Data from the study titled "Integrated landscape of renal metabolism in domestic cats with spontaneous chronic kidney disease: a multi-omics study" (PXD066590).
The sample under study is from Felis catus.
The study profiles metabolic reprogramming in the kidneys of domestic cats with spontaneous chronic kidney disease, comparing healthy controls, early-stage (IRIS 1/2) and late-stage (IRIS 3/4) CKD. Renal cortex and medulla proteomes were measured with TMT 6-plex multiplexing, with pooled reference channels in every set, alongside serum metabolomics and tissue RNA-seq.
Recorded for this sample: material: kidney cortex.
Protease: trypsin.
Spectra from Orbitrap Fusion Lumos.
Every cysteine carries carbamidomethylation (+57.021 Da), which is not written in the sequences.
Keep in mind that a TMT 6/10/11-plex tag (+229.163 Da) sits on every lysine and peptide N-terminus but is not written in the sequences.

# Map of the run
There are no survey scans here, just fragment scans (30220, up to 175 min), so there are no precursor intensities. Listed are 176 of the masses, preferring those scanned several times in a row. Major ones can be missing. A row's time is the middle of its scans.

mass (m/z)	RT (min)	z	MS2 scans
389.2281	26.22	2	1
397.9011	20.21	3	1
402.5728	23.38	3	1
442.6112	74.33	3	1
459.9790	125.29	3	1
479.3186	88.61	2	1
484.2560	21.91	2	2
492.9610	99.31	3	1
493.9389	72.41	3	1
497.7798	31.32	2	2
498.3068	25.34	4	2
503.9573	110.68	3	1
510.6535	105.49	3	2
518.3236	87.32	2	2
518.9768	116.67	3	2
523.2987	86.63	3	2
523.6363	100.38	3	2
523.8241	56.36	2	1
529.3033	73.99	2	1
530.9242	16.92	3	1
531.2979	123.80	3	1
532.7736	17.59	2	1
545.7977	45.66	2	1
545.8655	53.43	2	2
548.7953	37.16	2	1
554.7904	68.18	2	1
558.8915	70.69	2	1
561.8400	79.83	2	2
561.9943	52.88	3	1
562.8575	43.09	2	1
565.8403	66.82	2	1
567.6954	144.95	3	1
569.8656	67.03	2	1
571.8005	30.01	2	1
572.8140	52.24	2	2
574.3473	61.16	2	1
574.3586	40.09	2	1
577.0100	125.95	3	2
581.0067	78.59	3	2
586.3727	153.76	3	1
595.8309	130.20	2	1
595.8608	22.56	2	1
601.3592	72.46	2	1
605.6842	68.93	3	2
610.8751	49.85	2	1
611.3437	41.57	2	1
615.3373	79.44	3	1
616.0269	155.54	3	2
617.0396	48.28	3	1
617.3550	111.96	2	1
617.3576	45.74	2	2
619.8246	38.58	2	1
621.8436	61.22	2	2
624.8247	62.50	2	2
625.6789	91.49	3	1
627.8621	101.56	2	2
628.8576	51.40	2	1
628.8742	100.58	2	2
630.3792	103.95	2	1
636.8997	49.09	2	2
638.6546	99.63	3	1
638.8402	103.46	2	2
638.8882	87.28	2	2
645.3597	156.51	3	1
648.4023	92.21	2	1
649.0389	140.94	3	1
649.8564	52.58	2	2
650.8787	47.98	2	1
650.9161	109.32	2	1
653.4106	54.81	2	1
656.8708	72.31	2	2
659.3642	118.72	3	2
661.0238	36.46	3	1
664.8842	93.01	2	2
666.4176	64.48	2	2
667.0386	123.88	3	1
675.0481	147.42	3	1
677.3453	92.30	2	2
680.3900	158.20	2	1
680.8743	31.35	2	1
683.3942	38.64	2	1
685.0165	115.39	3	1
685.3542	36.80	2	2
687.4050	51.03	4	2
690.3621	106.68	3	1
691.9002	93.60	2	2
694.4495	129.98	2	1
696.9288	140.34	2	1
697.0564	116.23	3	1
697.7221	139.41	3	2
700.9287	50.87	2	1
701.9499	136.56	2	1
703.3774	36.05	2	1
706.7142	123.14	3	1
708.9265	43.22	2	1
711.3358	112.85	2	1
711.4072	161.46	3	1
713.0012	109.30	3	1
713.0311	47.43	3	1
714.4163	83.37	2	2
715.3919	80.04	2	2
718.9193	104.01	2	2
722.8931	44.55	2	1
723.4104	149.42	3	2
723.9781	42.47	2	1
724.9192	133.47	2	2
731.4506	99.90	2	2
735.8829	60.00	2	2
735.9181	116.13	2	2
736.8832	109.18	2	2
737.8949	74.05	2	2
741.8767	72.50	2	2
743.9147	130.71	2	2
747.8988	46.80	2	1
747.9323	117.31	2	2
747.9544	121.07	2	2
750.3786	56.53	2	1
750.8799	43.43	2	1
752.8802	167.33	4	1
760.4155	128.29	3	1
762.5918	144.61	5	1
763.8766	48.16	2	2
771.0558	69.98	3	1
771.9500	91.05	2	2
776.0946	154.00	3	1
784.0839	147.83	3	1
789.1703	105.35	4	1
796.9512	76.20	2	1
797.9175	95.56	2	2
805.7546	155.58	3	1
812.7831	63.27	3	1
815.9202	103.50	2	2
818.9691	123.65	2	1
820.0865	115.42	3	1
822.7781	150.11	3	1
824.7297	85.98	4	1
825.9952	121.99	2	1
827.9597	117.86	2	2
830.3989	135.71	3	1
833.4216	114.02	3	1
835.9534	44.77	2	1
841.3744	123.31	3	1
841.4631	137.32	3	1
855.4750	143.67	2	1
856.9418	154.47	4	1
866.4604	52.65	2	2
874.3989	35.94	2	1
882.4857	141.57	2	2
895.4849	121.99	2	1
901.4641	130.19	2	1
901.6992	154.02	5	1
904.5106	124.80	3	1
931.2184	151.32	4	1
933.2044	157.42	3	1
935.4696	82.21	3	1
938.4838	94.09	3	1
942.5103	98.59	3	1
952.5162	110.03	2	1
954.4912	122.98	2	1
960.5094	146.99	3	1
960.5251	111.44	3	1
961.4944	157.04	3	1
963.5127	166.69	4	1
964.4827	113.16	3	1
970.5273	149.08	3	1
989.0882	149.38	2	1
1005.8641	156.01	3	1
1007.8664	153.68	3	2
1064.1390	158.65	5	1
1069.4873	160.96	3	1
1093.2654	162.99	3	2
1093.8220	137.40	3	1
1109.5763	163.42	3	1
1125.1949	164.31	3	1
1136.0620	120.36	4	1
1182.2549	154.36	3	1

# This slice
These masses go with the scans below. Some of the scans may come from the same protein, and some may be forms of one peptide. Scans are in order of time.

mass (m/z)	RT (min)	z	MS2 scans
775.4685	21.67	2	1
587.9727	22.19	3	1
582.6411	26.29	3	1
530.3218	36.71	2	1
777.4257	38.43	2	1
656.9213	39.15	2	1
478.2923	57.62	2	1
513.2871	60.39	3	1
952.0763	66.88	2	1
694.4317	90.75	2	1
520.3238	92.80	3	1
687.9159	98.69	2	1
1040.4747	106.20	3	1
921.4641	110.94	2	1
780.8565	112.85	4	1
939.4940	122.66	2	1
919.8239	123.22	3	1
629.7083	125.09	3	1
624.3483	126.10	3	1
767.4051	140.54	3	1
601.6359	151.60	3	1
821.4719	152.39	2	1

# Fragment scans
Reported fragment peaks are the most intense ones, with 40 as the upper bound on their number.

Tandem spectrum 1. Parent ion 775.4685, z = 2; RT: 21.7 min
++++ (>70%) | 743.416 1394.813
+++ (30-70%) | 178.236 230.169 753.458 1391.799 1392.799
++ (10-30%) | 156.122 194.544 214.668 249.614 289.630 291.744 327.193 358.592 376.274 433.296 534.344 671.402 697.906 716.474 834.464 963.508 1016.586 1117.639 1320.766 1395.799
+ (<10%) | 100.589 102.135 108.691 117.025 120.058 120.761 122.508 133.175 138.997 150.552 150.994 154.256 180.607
Ions assigned: 376.274 is y1 | 433.296 is y2 | 534.344 is y3 | 671.402 is y4 | 834.464 is y5 | 963.508 is y6 | 716.474 is b2 | 1016.586 is b4 | 1117.639 is b5 | 230.169 is tag ion
Best hit: KEYHTGK (0.99)

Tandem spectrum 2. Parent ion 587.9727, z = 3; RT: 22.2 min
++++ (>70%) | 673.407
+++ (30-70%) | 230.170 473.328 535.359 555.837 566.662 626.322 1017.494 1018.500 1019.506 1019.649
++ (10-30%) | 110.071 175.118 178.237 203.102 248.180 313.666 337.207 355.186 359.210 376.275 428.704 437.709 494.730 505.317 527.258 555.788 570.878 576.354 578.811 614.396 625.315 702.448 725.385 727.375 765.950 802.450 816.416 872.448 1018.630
Ions assigned: 376.275 is y1 | 505.317 is y2 | 576.354 is y3 | 673.407 is y4 | 337.207 is y4^2 | 527.258 is b2 | 626.322 is b3 | 313.666 is b3^2 | 727.375 is b4 | 437.709 is b5^2 | 494.730 is b6^2 | 1018.500 is y7-NH3 | 355.186 is b4-H2O^2 | 428.704 is b5-H2O^2 | 110.071 is imm. H | 230.170 is tag ion | 1019.506 is y7-NH3 iso1
Best hit: HCVTM[+15.9949]NTPAEK (0.99)

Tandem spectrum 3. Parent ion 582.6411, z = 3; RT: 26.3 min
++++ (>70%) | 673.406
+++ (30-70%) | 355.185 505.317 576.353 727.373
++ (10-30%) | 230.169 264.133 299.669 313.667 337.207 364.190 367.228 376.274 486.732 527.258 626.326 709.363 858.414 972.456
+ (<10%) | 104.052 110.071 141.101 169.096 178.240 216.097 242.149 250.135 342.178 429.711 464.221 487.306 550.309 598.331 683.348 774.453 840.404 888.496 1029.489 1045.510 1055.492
Against scan 2, the neutral mass is about 15.99 Da lighter. Shared peaks include scan 2's b3, b3^2, b4, y1, y2, y3, y4 and y4^2. Moved by the same mass, divided by the ion's charge: scan 2's b5^2 to 429.711, b6^2 to 486.732.
Ions assigned: 376.274 is y1 | 505.317 is y2 | 576.353 is y3 | 673.406 is y4 | 337.207 is y4^2 | 774.453 is y5 | 888.496 is y6 | 367.228 is b1 | 527.258 is b2 | 264.133 is b2^2 | 626.326 is b3 | 313.667 is b3^2 | 727.373 is b4 | 364.190 is b4^2 | 858.414 is b5 | 429.711 is b5^2 | 972.456 is b6 | 486.732 is b6^2 | 487.306 is y2-H2O | 709.363 is b4-H2O | 355.185 is b4-H2O^2 | 840.404 is b5-H2O | 1055.492 is b7-H2O | 598.331 is a3 | 141.101 is internal PA-CO | 169.096 is internal PA | 216.097 is internal NT | 104.052 is imm. M | 110.071 is imm. H | 230.169 is tag ion
Best hit: HCVTMNTPAEK (0.99)

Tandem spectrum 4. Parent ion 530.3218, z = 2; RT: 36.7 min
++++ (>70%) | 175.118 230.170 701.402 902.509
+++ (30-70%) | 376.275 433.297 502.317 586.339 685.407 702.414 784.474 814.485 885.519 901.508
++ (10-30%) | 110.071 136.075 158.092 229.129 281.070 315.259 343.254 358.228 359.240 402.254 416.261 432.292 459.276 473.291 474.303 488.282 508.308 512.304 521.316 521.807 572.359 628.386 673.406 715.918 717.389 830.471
Ions assigned: 175.118 is y1 | 359.240 is y3 | 488.282 is y4 | 702.414 is y6 | 358.228 is b1 | 459.276 is b2 | 572.359 is b3 | 701.402 is b4 | 814.485 is b5 | 885.519 is b6 | 158.092 is y1-NH3 | 229.129 is y2-NH3 | 673.406 is a4 | 521.316 is prec-H2O^2 | 521.807 is prec-NH3^2 | 230.170 is tag ion
Best hit: QTLELAR (0.65); alternatively QTLEIAR (0.30)

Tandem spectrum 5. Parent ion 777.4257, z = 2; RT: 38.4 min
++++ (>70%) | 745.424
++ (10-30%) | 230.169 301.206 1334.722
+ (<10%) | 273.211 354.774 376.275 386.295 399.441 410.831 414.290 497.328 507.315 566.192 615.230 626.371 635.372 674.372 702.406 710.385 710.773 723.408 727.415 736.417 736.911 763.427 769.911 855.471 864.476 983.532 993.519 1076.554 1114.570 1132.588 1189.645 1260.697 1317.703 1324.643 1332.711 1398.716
Ions assigned: 376.275 is y1 | 507.315 is y2 | 635.372 is y3 | 763.427 is y4 | 864.476 is y5 | 993.519 is y6 | 301.206 is b1 | 414.290 is b2 | 745.424 is y4-H2O | 1076.554 is y7-CH4SO | 1189.645 is y8-CH4SO | 497.328 is b3-CH4SO | 626.371 is b4-CH4SO | 727.415 is b5-CH4SO | 855.471 is b6-CH4SO | 983.532 is b7-CH4SO | 1114.570 is b8-CH4SO | 273.211 is a1 | 386.295 is a2 | 230.169 is tag ion
Best hit: ALM[+15.9949]ETQQMK (0.99)

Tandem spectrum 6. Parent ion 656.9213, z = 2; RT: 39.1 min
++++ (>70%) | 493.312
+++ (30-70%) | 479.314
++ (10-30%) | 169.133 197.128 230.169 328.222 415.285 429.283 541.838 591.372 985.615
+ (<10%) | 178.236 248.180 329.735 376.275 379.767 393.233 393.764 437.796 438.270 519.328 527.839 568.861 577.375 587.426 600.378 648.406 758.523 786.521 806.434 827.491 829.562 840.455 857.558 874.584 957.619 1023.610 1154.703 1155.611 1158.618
Ions assigned: 328.222 is y3 | 587.426 is b1 | 786.521 is b3 | 857.558 is b4 | 429.283 is b4^2 | 985.615 is b5 | 493.312 is b5^2 | 541.838 is b6^2 | 591.372 is b7^2 | 438.270 is y4-H2O | 758.523 is a3 | 829.562 is a4 | 957.619 is a5 | 648.406 is prec-NH3^2 | 169.133 is internal PV-CO | 197.128 is internal PV | 230.169 is tag ion
Best hit: KAQAQPVL (0.99)

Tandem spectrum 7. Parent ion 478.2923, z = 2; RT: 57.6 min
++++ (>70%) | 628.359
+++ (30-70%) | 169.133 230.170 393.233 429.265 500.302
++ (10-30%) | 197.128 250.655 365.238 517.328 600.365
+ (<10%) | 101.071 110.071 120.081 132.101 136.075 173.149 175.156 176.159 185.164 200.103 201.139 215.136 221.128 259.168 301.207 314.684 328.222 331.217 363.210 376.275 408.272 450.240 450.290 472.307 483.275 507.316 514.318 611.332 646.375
Relative to scan 6, this peptide measures about 357.26 Da lighter. The peaks in common include that scan's y3. Shifted by that mass: that scan's b3 to 429.265 (b2 here), b4 to 500.302 (b3 here), b5 to 628.359 (b4 here).
Ions assigned: 132.101 is y1 | 328.222 is y3 | 301.207 is b1 | 429.265 is b2 | 500.302 is b3 | 628.359 is b4 | 483.275 is b3-NH3 | 611.332 is b4-NH3 | 472.307 is a3 | 600.365 is a4 | 169.133 is internal PV-CO | 197.128 is internal PV | 200.103 is internal QA | 101.071 is imm. Q | 230.170 is tag ion
Best hit: AQAQPVL (0.95)

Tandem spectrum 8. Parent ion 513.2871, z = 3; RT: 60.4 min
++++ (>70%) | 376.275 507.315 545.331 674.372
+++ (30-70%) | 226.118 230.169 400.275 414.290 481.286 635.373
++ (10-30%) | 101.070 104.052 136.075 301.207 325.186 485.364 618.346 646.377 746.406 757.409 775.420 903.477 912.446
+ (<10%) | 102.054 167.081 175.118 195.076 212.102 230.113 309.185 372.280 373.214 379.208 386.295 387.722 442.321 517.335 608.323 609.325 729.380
Against scan 5, this peptide measures about 16.00 Da lighter. Recurring here: that scan's b1, b2, y1, y2 and y3.
Ions assigned: 376.275 is y1 | 507.315 is y2 | 635.373 is y3 | 301.207 is b1 | 414.290 is b2 | 545.331 is b3 | 674.372 is b4 | 775.420 is b5 | 903.477 is b6 | 618.346 is y3-NH3 | 746.406 is y4-NH3 | 757.409 is b5-H2O | 386.295 is a2 | 517.335 is a3 | 646.377 is a4 | 212.102 is internal TQ-H2O | 230.113 is internal TQ | 101.070 is imm. Q | 102.054 is imm. E | 104.052 is imm. M | 230.169 is tag ion
Best hit: ALMETQQMK (0.99)

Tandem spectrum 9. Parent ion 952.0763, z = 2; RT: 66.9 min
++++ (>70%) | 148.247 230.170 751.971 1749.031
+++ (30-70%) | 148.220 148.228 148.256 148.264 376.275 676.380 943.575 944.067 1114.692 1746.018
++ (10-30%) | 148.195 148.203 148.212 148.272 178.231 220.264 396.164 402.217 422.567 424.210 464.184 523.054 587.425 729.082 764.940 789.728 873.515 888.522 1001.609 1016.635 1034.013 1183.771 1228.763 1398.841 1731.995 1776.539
Ions assigned: 376.275 is y1 | 676.380 is y4 | 402.217 is b2 | 888.522 is b4 | 1001.609 is b5 | 1114.692 is b6 | 1398.841 is b9 | 943.575 is prec-NH3^2 | 230.170 is tag ion
Best hit: GDKELLIGNEK (0.99)

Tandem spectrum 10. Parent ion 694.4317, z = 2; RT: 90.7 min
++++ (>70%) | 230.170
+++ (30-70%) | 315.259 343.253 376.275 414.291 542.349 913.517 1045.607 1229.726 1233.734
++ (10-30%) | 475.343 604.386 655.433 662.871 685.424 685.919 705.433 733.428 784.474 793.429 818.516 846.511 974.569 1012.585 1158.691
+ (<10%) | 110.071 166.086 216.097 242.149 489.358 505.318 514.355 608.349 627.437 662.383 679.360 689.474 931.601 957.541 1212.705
Ions assigned: 376.275 is y1 | 475.343 is y2 | 604.386 is y3 | 733.428 is y4 | 846.511 is y5 | 974.569 is y6 | 1045.607 is y7 | 343.253 is b1 | 414.291 is b2 | 542.349 is b3 | 655.433 is b4 | 784.474 is b5 | 913.517 is b6 | 1012.585 is b7 | 957.541 is y6-NH3 | 315.259 is a1 | 514.355 is a3 | 627.437 is a4 | 685.424 is prec-H2O^2 | 685.919 is prec-NH3^2 | 242.149 is internal QL | 230.170 is tag ion
Best hit: IAQLEEVK (0.99)

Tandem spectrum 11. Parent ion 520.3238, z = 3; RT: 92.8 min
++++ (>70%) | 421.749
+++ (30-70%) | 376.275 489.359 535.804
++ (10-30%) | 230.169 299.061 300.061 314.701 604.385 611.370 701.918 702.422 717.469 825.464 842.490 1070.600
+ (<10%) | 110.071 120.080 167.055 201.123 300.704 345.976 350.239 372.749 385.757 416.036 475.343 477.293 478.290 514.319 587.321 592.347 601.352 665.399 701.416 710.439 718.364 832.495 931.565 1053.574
Ions assigned: 376.275 is y1 | 489.359 is y2 | 604.385 is y3 | 717.469 is y4 | 832.495 is y5 | 931.565 is y6 | 314.701 is b3^2 | 842.490 is b5 | 421.749 is b5^2 | 478.290 is b6^2 | 1070.600 is b7 | 535.804 is b7^2 | 592.347 is b8^2 | 611.370 is b3-NH3 | 710.439 is b4-NH3 | 825.464 is b5-NH3 | 1053.574 is b7-NH3 | 514.319 is prec-H2O^3 | 230.169 is tag ion
Best hit: RLEVDIDIK (0.99)

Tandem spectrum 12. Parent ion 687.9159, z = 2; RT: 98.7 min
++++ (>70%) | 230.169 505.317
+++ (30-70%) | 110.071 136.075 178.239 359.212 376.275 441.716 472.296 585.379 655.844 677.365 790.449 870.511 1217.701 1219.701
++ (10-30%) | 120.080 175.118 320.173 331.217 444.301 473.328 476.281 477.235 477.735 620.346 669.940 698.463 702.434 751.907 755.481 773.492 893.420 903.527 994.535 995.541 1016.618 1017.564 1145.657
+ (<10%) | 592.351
Ions assigned: 376.275 is y1 | 505.317 is y2 | 620.346 is y3 | 677.365 is y4 | 790.449 is y5 | 903.527 is y6 | 1016.618 is y7 | 359.212 is b1 | 472.296 is b2 | 585.379 is b3 | 698.463 is b4 | 755.481 is b5 | 870.511 is b6 | 331.217 is a1 | 444.301 is a2 | 230.169 is tag ion
Best hit: ELLIGN[+0.9840]EK (0.99)

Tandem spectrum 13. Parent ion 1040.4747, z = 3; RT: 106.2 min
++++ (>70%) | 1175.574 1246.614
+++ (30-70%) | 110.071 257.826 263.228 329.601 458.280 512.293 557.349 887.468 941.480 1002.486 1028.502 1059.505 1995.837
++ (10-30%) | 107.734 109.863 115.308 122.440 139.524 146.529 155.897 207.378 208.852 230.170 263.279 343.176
Ions assigned: 512.293 is y4 | 941.480 is y9 | 1028.502 is y10 | 1175.574 is y11 | 1246.614 is y12 | 458.280 is b2 | 557.349 is b3 | 887.468 is b6 | 1002.486 is b7 | 1059.505 is b8 | 110.071 is imm. H | 230.170 is tag ion
Best hit: EVVNSEDGSDCDLSHAFSGSLGDLHSR (0.90)

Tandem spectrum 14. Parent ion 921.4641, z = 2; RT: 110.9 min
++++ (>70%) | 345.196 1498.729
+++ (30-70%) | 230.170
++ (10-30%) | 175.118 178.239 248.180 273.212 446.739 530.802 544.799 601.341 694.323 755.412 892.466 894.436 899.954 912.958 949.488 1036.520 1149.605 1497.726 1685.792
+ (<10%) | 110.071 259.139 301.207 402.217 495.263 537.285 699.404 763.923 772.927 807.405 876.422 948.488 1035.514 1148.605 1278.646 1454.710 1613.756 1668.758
Ions assigned: none made
Best hit: no confident match

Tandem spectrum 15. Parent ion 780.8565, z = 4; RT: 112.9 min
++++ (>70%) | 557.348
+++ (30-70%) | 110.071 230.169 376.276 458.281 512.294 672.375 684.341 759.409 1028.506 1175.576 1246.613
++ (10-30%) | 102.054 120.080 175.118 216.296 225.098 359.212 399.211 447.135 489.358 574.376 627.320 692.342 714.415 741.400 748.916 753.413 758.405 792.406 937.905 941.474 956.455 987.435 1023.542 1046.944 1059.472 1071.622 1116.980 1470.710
Relative to scan 13, the neutral mass is about 0.99 Da heavier. Shared peaks include that scan's b2, b3, y4, y9, y10, y11 and y12.
Ions assigned: 175.118 is y1 | 399.211 is y3 | 512.294 is y4 | 627.320 is y5 | 684.341 is y6 | 941.474 is y9 | 1028.506 is y10 | 1175.576 is y11 | 1246.613 is y12 | 692.342 is y13^2 | 1470.710 is y14 | 792.406 is y15^2 | 987.435 is y18^2 | 1059.472 is y20^2 | 1116.980 is y21^2 | 359.212 is b1 | 458.281 is b2 | 557.348 is b3 | 672.375 is b4 | 759.409 is b5 | 937.905 is b15^2 | 1046.944 is b17^2 | 741.400 is b5-H2O | 225.098 is internal SH | 447.135 is internal N[+0.9840]SED | 102.054 is imm. E | 110.071 is imm. H | 120.080 is imm. F | 230.169 is tag ion
Best hit: EVVN[+0.9840]SEDGSDCDLSHAFSGSLGDLHSR (0.99)

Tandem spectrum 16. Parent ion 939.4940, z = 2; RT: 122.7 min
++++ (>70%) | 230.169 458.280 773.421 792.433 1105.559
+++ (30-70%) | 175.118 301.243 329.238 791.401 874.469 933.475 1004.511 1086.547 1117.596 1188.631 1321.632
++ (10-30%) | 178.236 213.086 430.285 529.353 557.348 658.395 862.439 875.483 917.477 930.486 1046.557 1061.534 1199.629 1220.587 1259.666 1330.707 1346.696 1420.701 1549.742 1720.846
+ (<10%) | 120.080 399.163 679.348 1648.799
Ions assigned: 175.118 is y1 | 679.348 is y6 | 792.433 is y7 | 1004.511 is y9 | 1105.559 is y10 | 1220.587 is y11 | 1321.632 is y12 | 1420.701 is y13 | 1549.742 is y14 | 329.238 is b1 | 458.280 is b2 | 557.348 is b3 | 658.395 is b4 | 773.421 is b5 | 874.469 is b6 | 1086.547 is b8 | 1199.629 is b9 | 1346.696 is b10 | 301.243 is a1 | 430.285 is a2 | 529.353 is a3 | 930.486 is prec-H2O^2 | 213.086 is internal PD | 120.080 is imm. F | 230.169 is tag ion
Best hit: VEVTDTPDLFTAQGR (0.99)

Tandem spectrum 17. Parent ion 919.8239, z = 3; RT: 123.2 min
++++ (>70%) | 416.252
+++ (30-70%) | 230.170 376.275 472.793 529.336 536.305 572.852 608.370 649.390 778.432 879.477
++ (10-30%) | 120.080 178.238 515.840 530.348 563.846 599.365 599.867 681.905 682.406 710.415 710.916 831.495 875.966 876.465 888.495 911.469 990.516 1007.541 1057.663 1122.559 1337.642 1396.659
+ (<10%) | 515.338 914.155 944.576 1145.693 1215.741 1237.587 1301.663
Ions assigned: 376.275 is y1 | 536.305 is y2 | 649.390 is y3 | 778.432 is y4 | 879.477 is y5 | 1007.541 is y6 | 1122.559 is y7 | 1237.587 is y8 | 831.495 is b3 | 416.252 is b3^2 | 944.576 is b4 | 472.793 is b4^2 | 1057.663 is b5 | 529.336 is b5^2 | 572.852 is b6^2 | 1215.741 is b7 | 608.370 is b7^2 | 681.905 is b8^2 | 710.415 is b9^2 | 875.966 is b12^2 | 990.516 is b14^2 | 563.846 is b6-H2O^2 | 599.365 is b7-H2O^2 | 914.155 is prec-NH3^3 | 120.080 is imm. F | 230.170 is tag ion | 599.867 is b7-H2O^2 iso1 | 682.406 is b8^2 iso1
Best hit: KEDLISAFGTDDQTEICK (0.99)

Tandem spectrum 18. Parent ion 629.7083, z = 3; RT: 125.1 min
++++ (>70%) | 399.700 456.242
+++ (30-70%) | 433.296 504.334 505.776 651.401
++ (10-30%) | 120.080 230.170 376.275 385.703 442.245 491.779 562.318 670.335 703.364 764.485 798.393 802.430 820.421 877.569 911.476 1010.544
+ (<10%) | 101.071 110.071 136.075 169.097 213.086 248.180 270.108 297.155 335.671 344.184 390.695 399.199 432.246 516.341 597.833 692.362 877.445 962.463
Ions assigned: 376.275 is y1 | 433.296 is y2 | 504.334 is y3 | 651.401 is y4 | 764.485 is y5 | 877.569 is y6 | 670.335 is b4 | 335.671 is b4^2 | 798.393 is b5 | 399.700 is b5^2 | 911.476 is b6 | 456.242 is b6^2 | 1010.544 is b7 | 505.776 is b7^2 | 562.318 is b8^2 | 390.695 is b5-H2O^2 | 101.071 is imm. Q | 110.071 is imm. H | 120.080 is imm. F | 230.170 is tag ion
Best hit: SHTDQLVLIFAGK (0.99)

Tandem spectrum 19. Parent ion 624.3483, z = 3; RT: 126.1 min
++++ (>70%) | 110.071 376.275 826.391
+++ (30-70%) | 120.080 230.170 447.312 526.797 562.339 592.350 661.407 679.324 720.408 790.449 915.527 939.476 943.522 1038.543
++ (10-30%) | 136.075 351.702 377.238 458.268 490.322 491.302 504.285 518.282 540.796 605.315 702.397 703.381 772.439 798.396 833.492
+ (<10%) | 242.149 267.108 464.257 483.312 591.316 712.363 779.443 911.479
Ions assigned: 376.275 is y1 | 491.302 is y2 | 592.350 is y3 | 720.408 is y4 | 833.492 is y5 | 679.324 is b4 | 826.391 is b5 | 939.476 is b6 | 1038.543 is b7 | 702.397 is y4-H2O | 703.381 is y4-NH3 | 351.702 is y4-H2O^2 | 915.527 is y6-NH3 | 458.268 is y6-NH3^2 | 798.396 is a5 | 911.479 is a6 | 242.149 is internal IQ | 120.080 is imm. F | 136.075 is imm. Y | 230.170 is tag ion
Best hit: YDNGFIVIQTDK (0.99)

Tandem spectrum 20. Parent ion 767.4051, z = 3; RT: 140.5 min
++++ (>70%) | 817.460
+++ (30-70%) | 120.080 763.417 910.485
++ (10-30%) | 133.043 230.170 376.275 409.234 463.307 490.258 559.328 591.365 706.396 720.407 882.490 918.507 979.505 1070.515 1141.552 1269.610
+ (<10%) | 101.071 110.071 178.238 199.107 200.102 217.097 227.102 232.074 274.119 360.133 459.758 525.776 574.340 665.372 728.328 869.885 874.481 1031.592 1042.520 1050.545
Ions assigned: 376.275 is y1 | 463.307 is y2 | 591.365 is y3 | 720.407 is y4 | 817.460 is y5 | 409.234 is y5^2 | 918.507 is y6 | 459.758 is y6^2 | 1031.592 is y7 | 559.328 is b3 | 706.396 is b4 | 763.417 is b5 | 910.485 is b6 | 1070.515 is b7 | 1141.552 is b8 | 1269.610 is b9 | 574.340 is y3-NH3 | 882.490 is a6 | 1042.520 is a7 | 199.107 is internal TP | 200.102 is internal AQ | 227.102 is internal PE | 232.074 is internal CA | 360.133 is internal CAQ | 101.071 is imm. Q | 120.080 is imm. F | 133.043 is imm. C(cam) | 230.170 is tag ion
Best hit: LTDFGFCAQITPEQSK (0.99)

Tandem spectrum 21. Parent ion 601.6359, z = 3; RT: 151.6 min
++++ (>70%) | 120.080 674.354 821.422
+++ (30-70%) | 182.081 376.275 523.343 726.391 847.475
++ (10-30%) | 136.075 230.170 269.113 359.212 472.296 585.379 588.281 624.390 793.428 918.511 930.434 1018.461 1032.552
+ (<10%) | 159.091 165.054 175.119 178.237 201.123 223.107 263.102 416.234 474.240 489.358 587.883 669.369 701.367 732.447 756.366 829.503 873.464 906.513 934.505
Ions assigned: 175.119 is y1 | 669.369 is y5 | 726.391 is y6 | 873.464 is y7 | 359.212 is b1 | 474.240 is b2 | 588.281 is b3 | 701.367 is b4 | 930.434 is b6 | 120.080 is imm. F | 230.170 is tag ion
Best hit: EDNLNDFGSFFLR (0.99)

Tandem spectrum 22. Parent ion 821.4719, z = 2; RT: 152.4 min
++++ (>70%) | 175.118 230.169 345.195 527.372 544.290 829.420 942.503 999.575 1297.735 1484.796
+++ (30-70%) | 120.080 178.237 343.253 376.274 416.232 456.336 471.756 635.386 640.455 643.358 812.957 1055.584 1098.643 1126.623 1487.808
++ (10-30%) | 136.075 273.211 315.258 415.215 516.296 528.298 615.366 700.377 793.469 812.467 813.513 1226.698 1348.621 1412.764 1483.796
Ions assigned: 175.118 is y1 | 813.513 is y7 | 999.575 is y9 | 1098.643 is y10 | 1226.698 is y11 | 1297.735 is y12 | 345.195 is b1 | 416.232 is b2 | 544.290 is b3 | 643.358 is b4 | 700.377 is b5 | 829.420 is b6 | 942.503 is b7 | 1055.584 is b8 | 1126.623 is b9 | 516.296 is a3 | 615.366 is a4 | 812.467 is prec-H2O^2 | 812.957 is prec-NH3^2 | 230.169 is tag ion
Best hit: DAQVGELLALVER (0.99)

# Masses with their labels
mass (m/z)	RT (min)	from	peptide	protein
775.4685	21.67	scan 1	KEYHTGK	FGA
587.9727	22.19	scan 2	HCVTM[+15.9949]NTPAEK	LRPPRC
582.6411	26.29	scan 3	HCVTMNTPAEK	LRPPRC
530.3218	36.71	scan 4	QTLELAR (I or L uncertain)	UBQLN1
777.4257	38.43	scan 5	ALM[+15.9949]ETQQMK	FGA
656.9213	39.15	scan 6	KAQAQPVL	ATP5PB
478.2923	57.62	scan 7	AQAQPVL	ATP5PB
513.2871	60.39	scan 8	ALMETQQMK	FGA
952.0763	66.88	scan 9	GDKELLIGNEK	FGA
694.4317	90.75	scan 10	IAQLEEVK	ATP5PB
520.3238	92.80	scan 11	RLEVDIDIK	FGA
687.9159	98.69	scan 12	ELLIGN[+0.9840]EK	FGA
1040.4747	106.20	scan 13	EVVNSEDGSDCDLSHAFSGSLGDLHSR	FGA
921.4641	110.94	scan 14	unknown	-
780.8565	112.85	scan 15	EVVN[+0.9840]SEDGSDCDLSHAFSGSLGDLHSR	FGA
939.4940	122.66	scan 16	VEVTDTPDLFTAQGR	AIG1-type G domain-containing protein (A0ABI8AA77)
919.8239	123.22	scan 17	KEDLISAFGTDDQTEICK	SBDS
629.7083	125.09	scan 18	SHTDQLVLIFAGK	UBQLN1
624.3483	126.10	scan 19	YDNGFIVIQTDK	Anaphylatoxin-like domain-containing protein (A0ABI7X0R5)
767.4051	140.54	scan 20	LTDFGFCAQITPEQSK	PAK2
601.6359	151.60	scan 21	EDNLNDFGSFFLR	LRPPRC
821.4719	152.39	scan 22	DAQVGELLALVER	AIG1-type G domain-containing protein (A0ABI8AA77)

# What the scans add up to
- Scans 1, 5, 8, 9, 11, 12, 13 and 15: 6 peptides of Fibrinogen alpha chain (FGA, A0ABI7Z0H7). These scans cover residues 168-176, 250-258, 470-476, 482-492 and 525-551 of its 901 residues.
- Scans 2, 3 and 21: 2 peptides of PROP1-like PPR domain-containing protein (LRPPRC, A0ABI7XU63). These scans cover residues 366-389 of its 1404 residues.
- Scans 4 and 18: 2 peptides of Ubiquitin-like domain-containing protein (UBQLN1, A0ABI7WJ91). These scans cover residues 71-83 and 237-243 of its 611 residues.
- Scans 6, 7 and 10: 3 peptides of ATP synthase subunit b (ATP5PB, A0ABI7Z181). These scans cover residues 162-169 and 279-286 of its 286 residues.
- Scans 16 and 22: 2 peptides of AIG1-type G domain-containing protein (LOC101094088, A0ABI8AA77). These scans cover residues 140-154 and 260-272 of its 362 residues.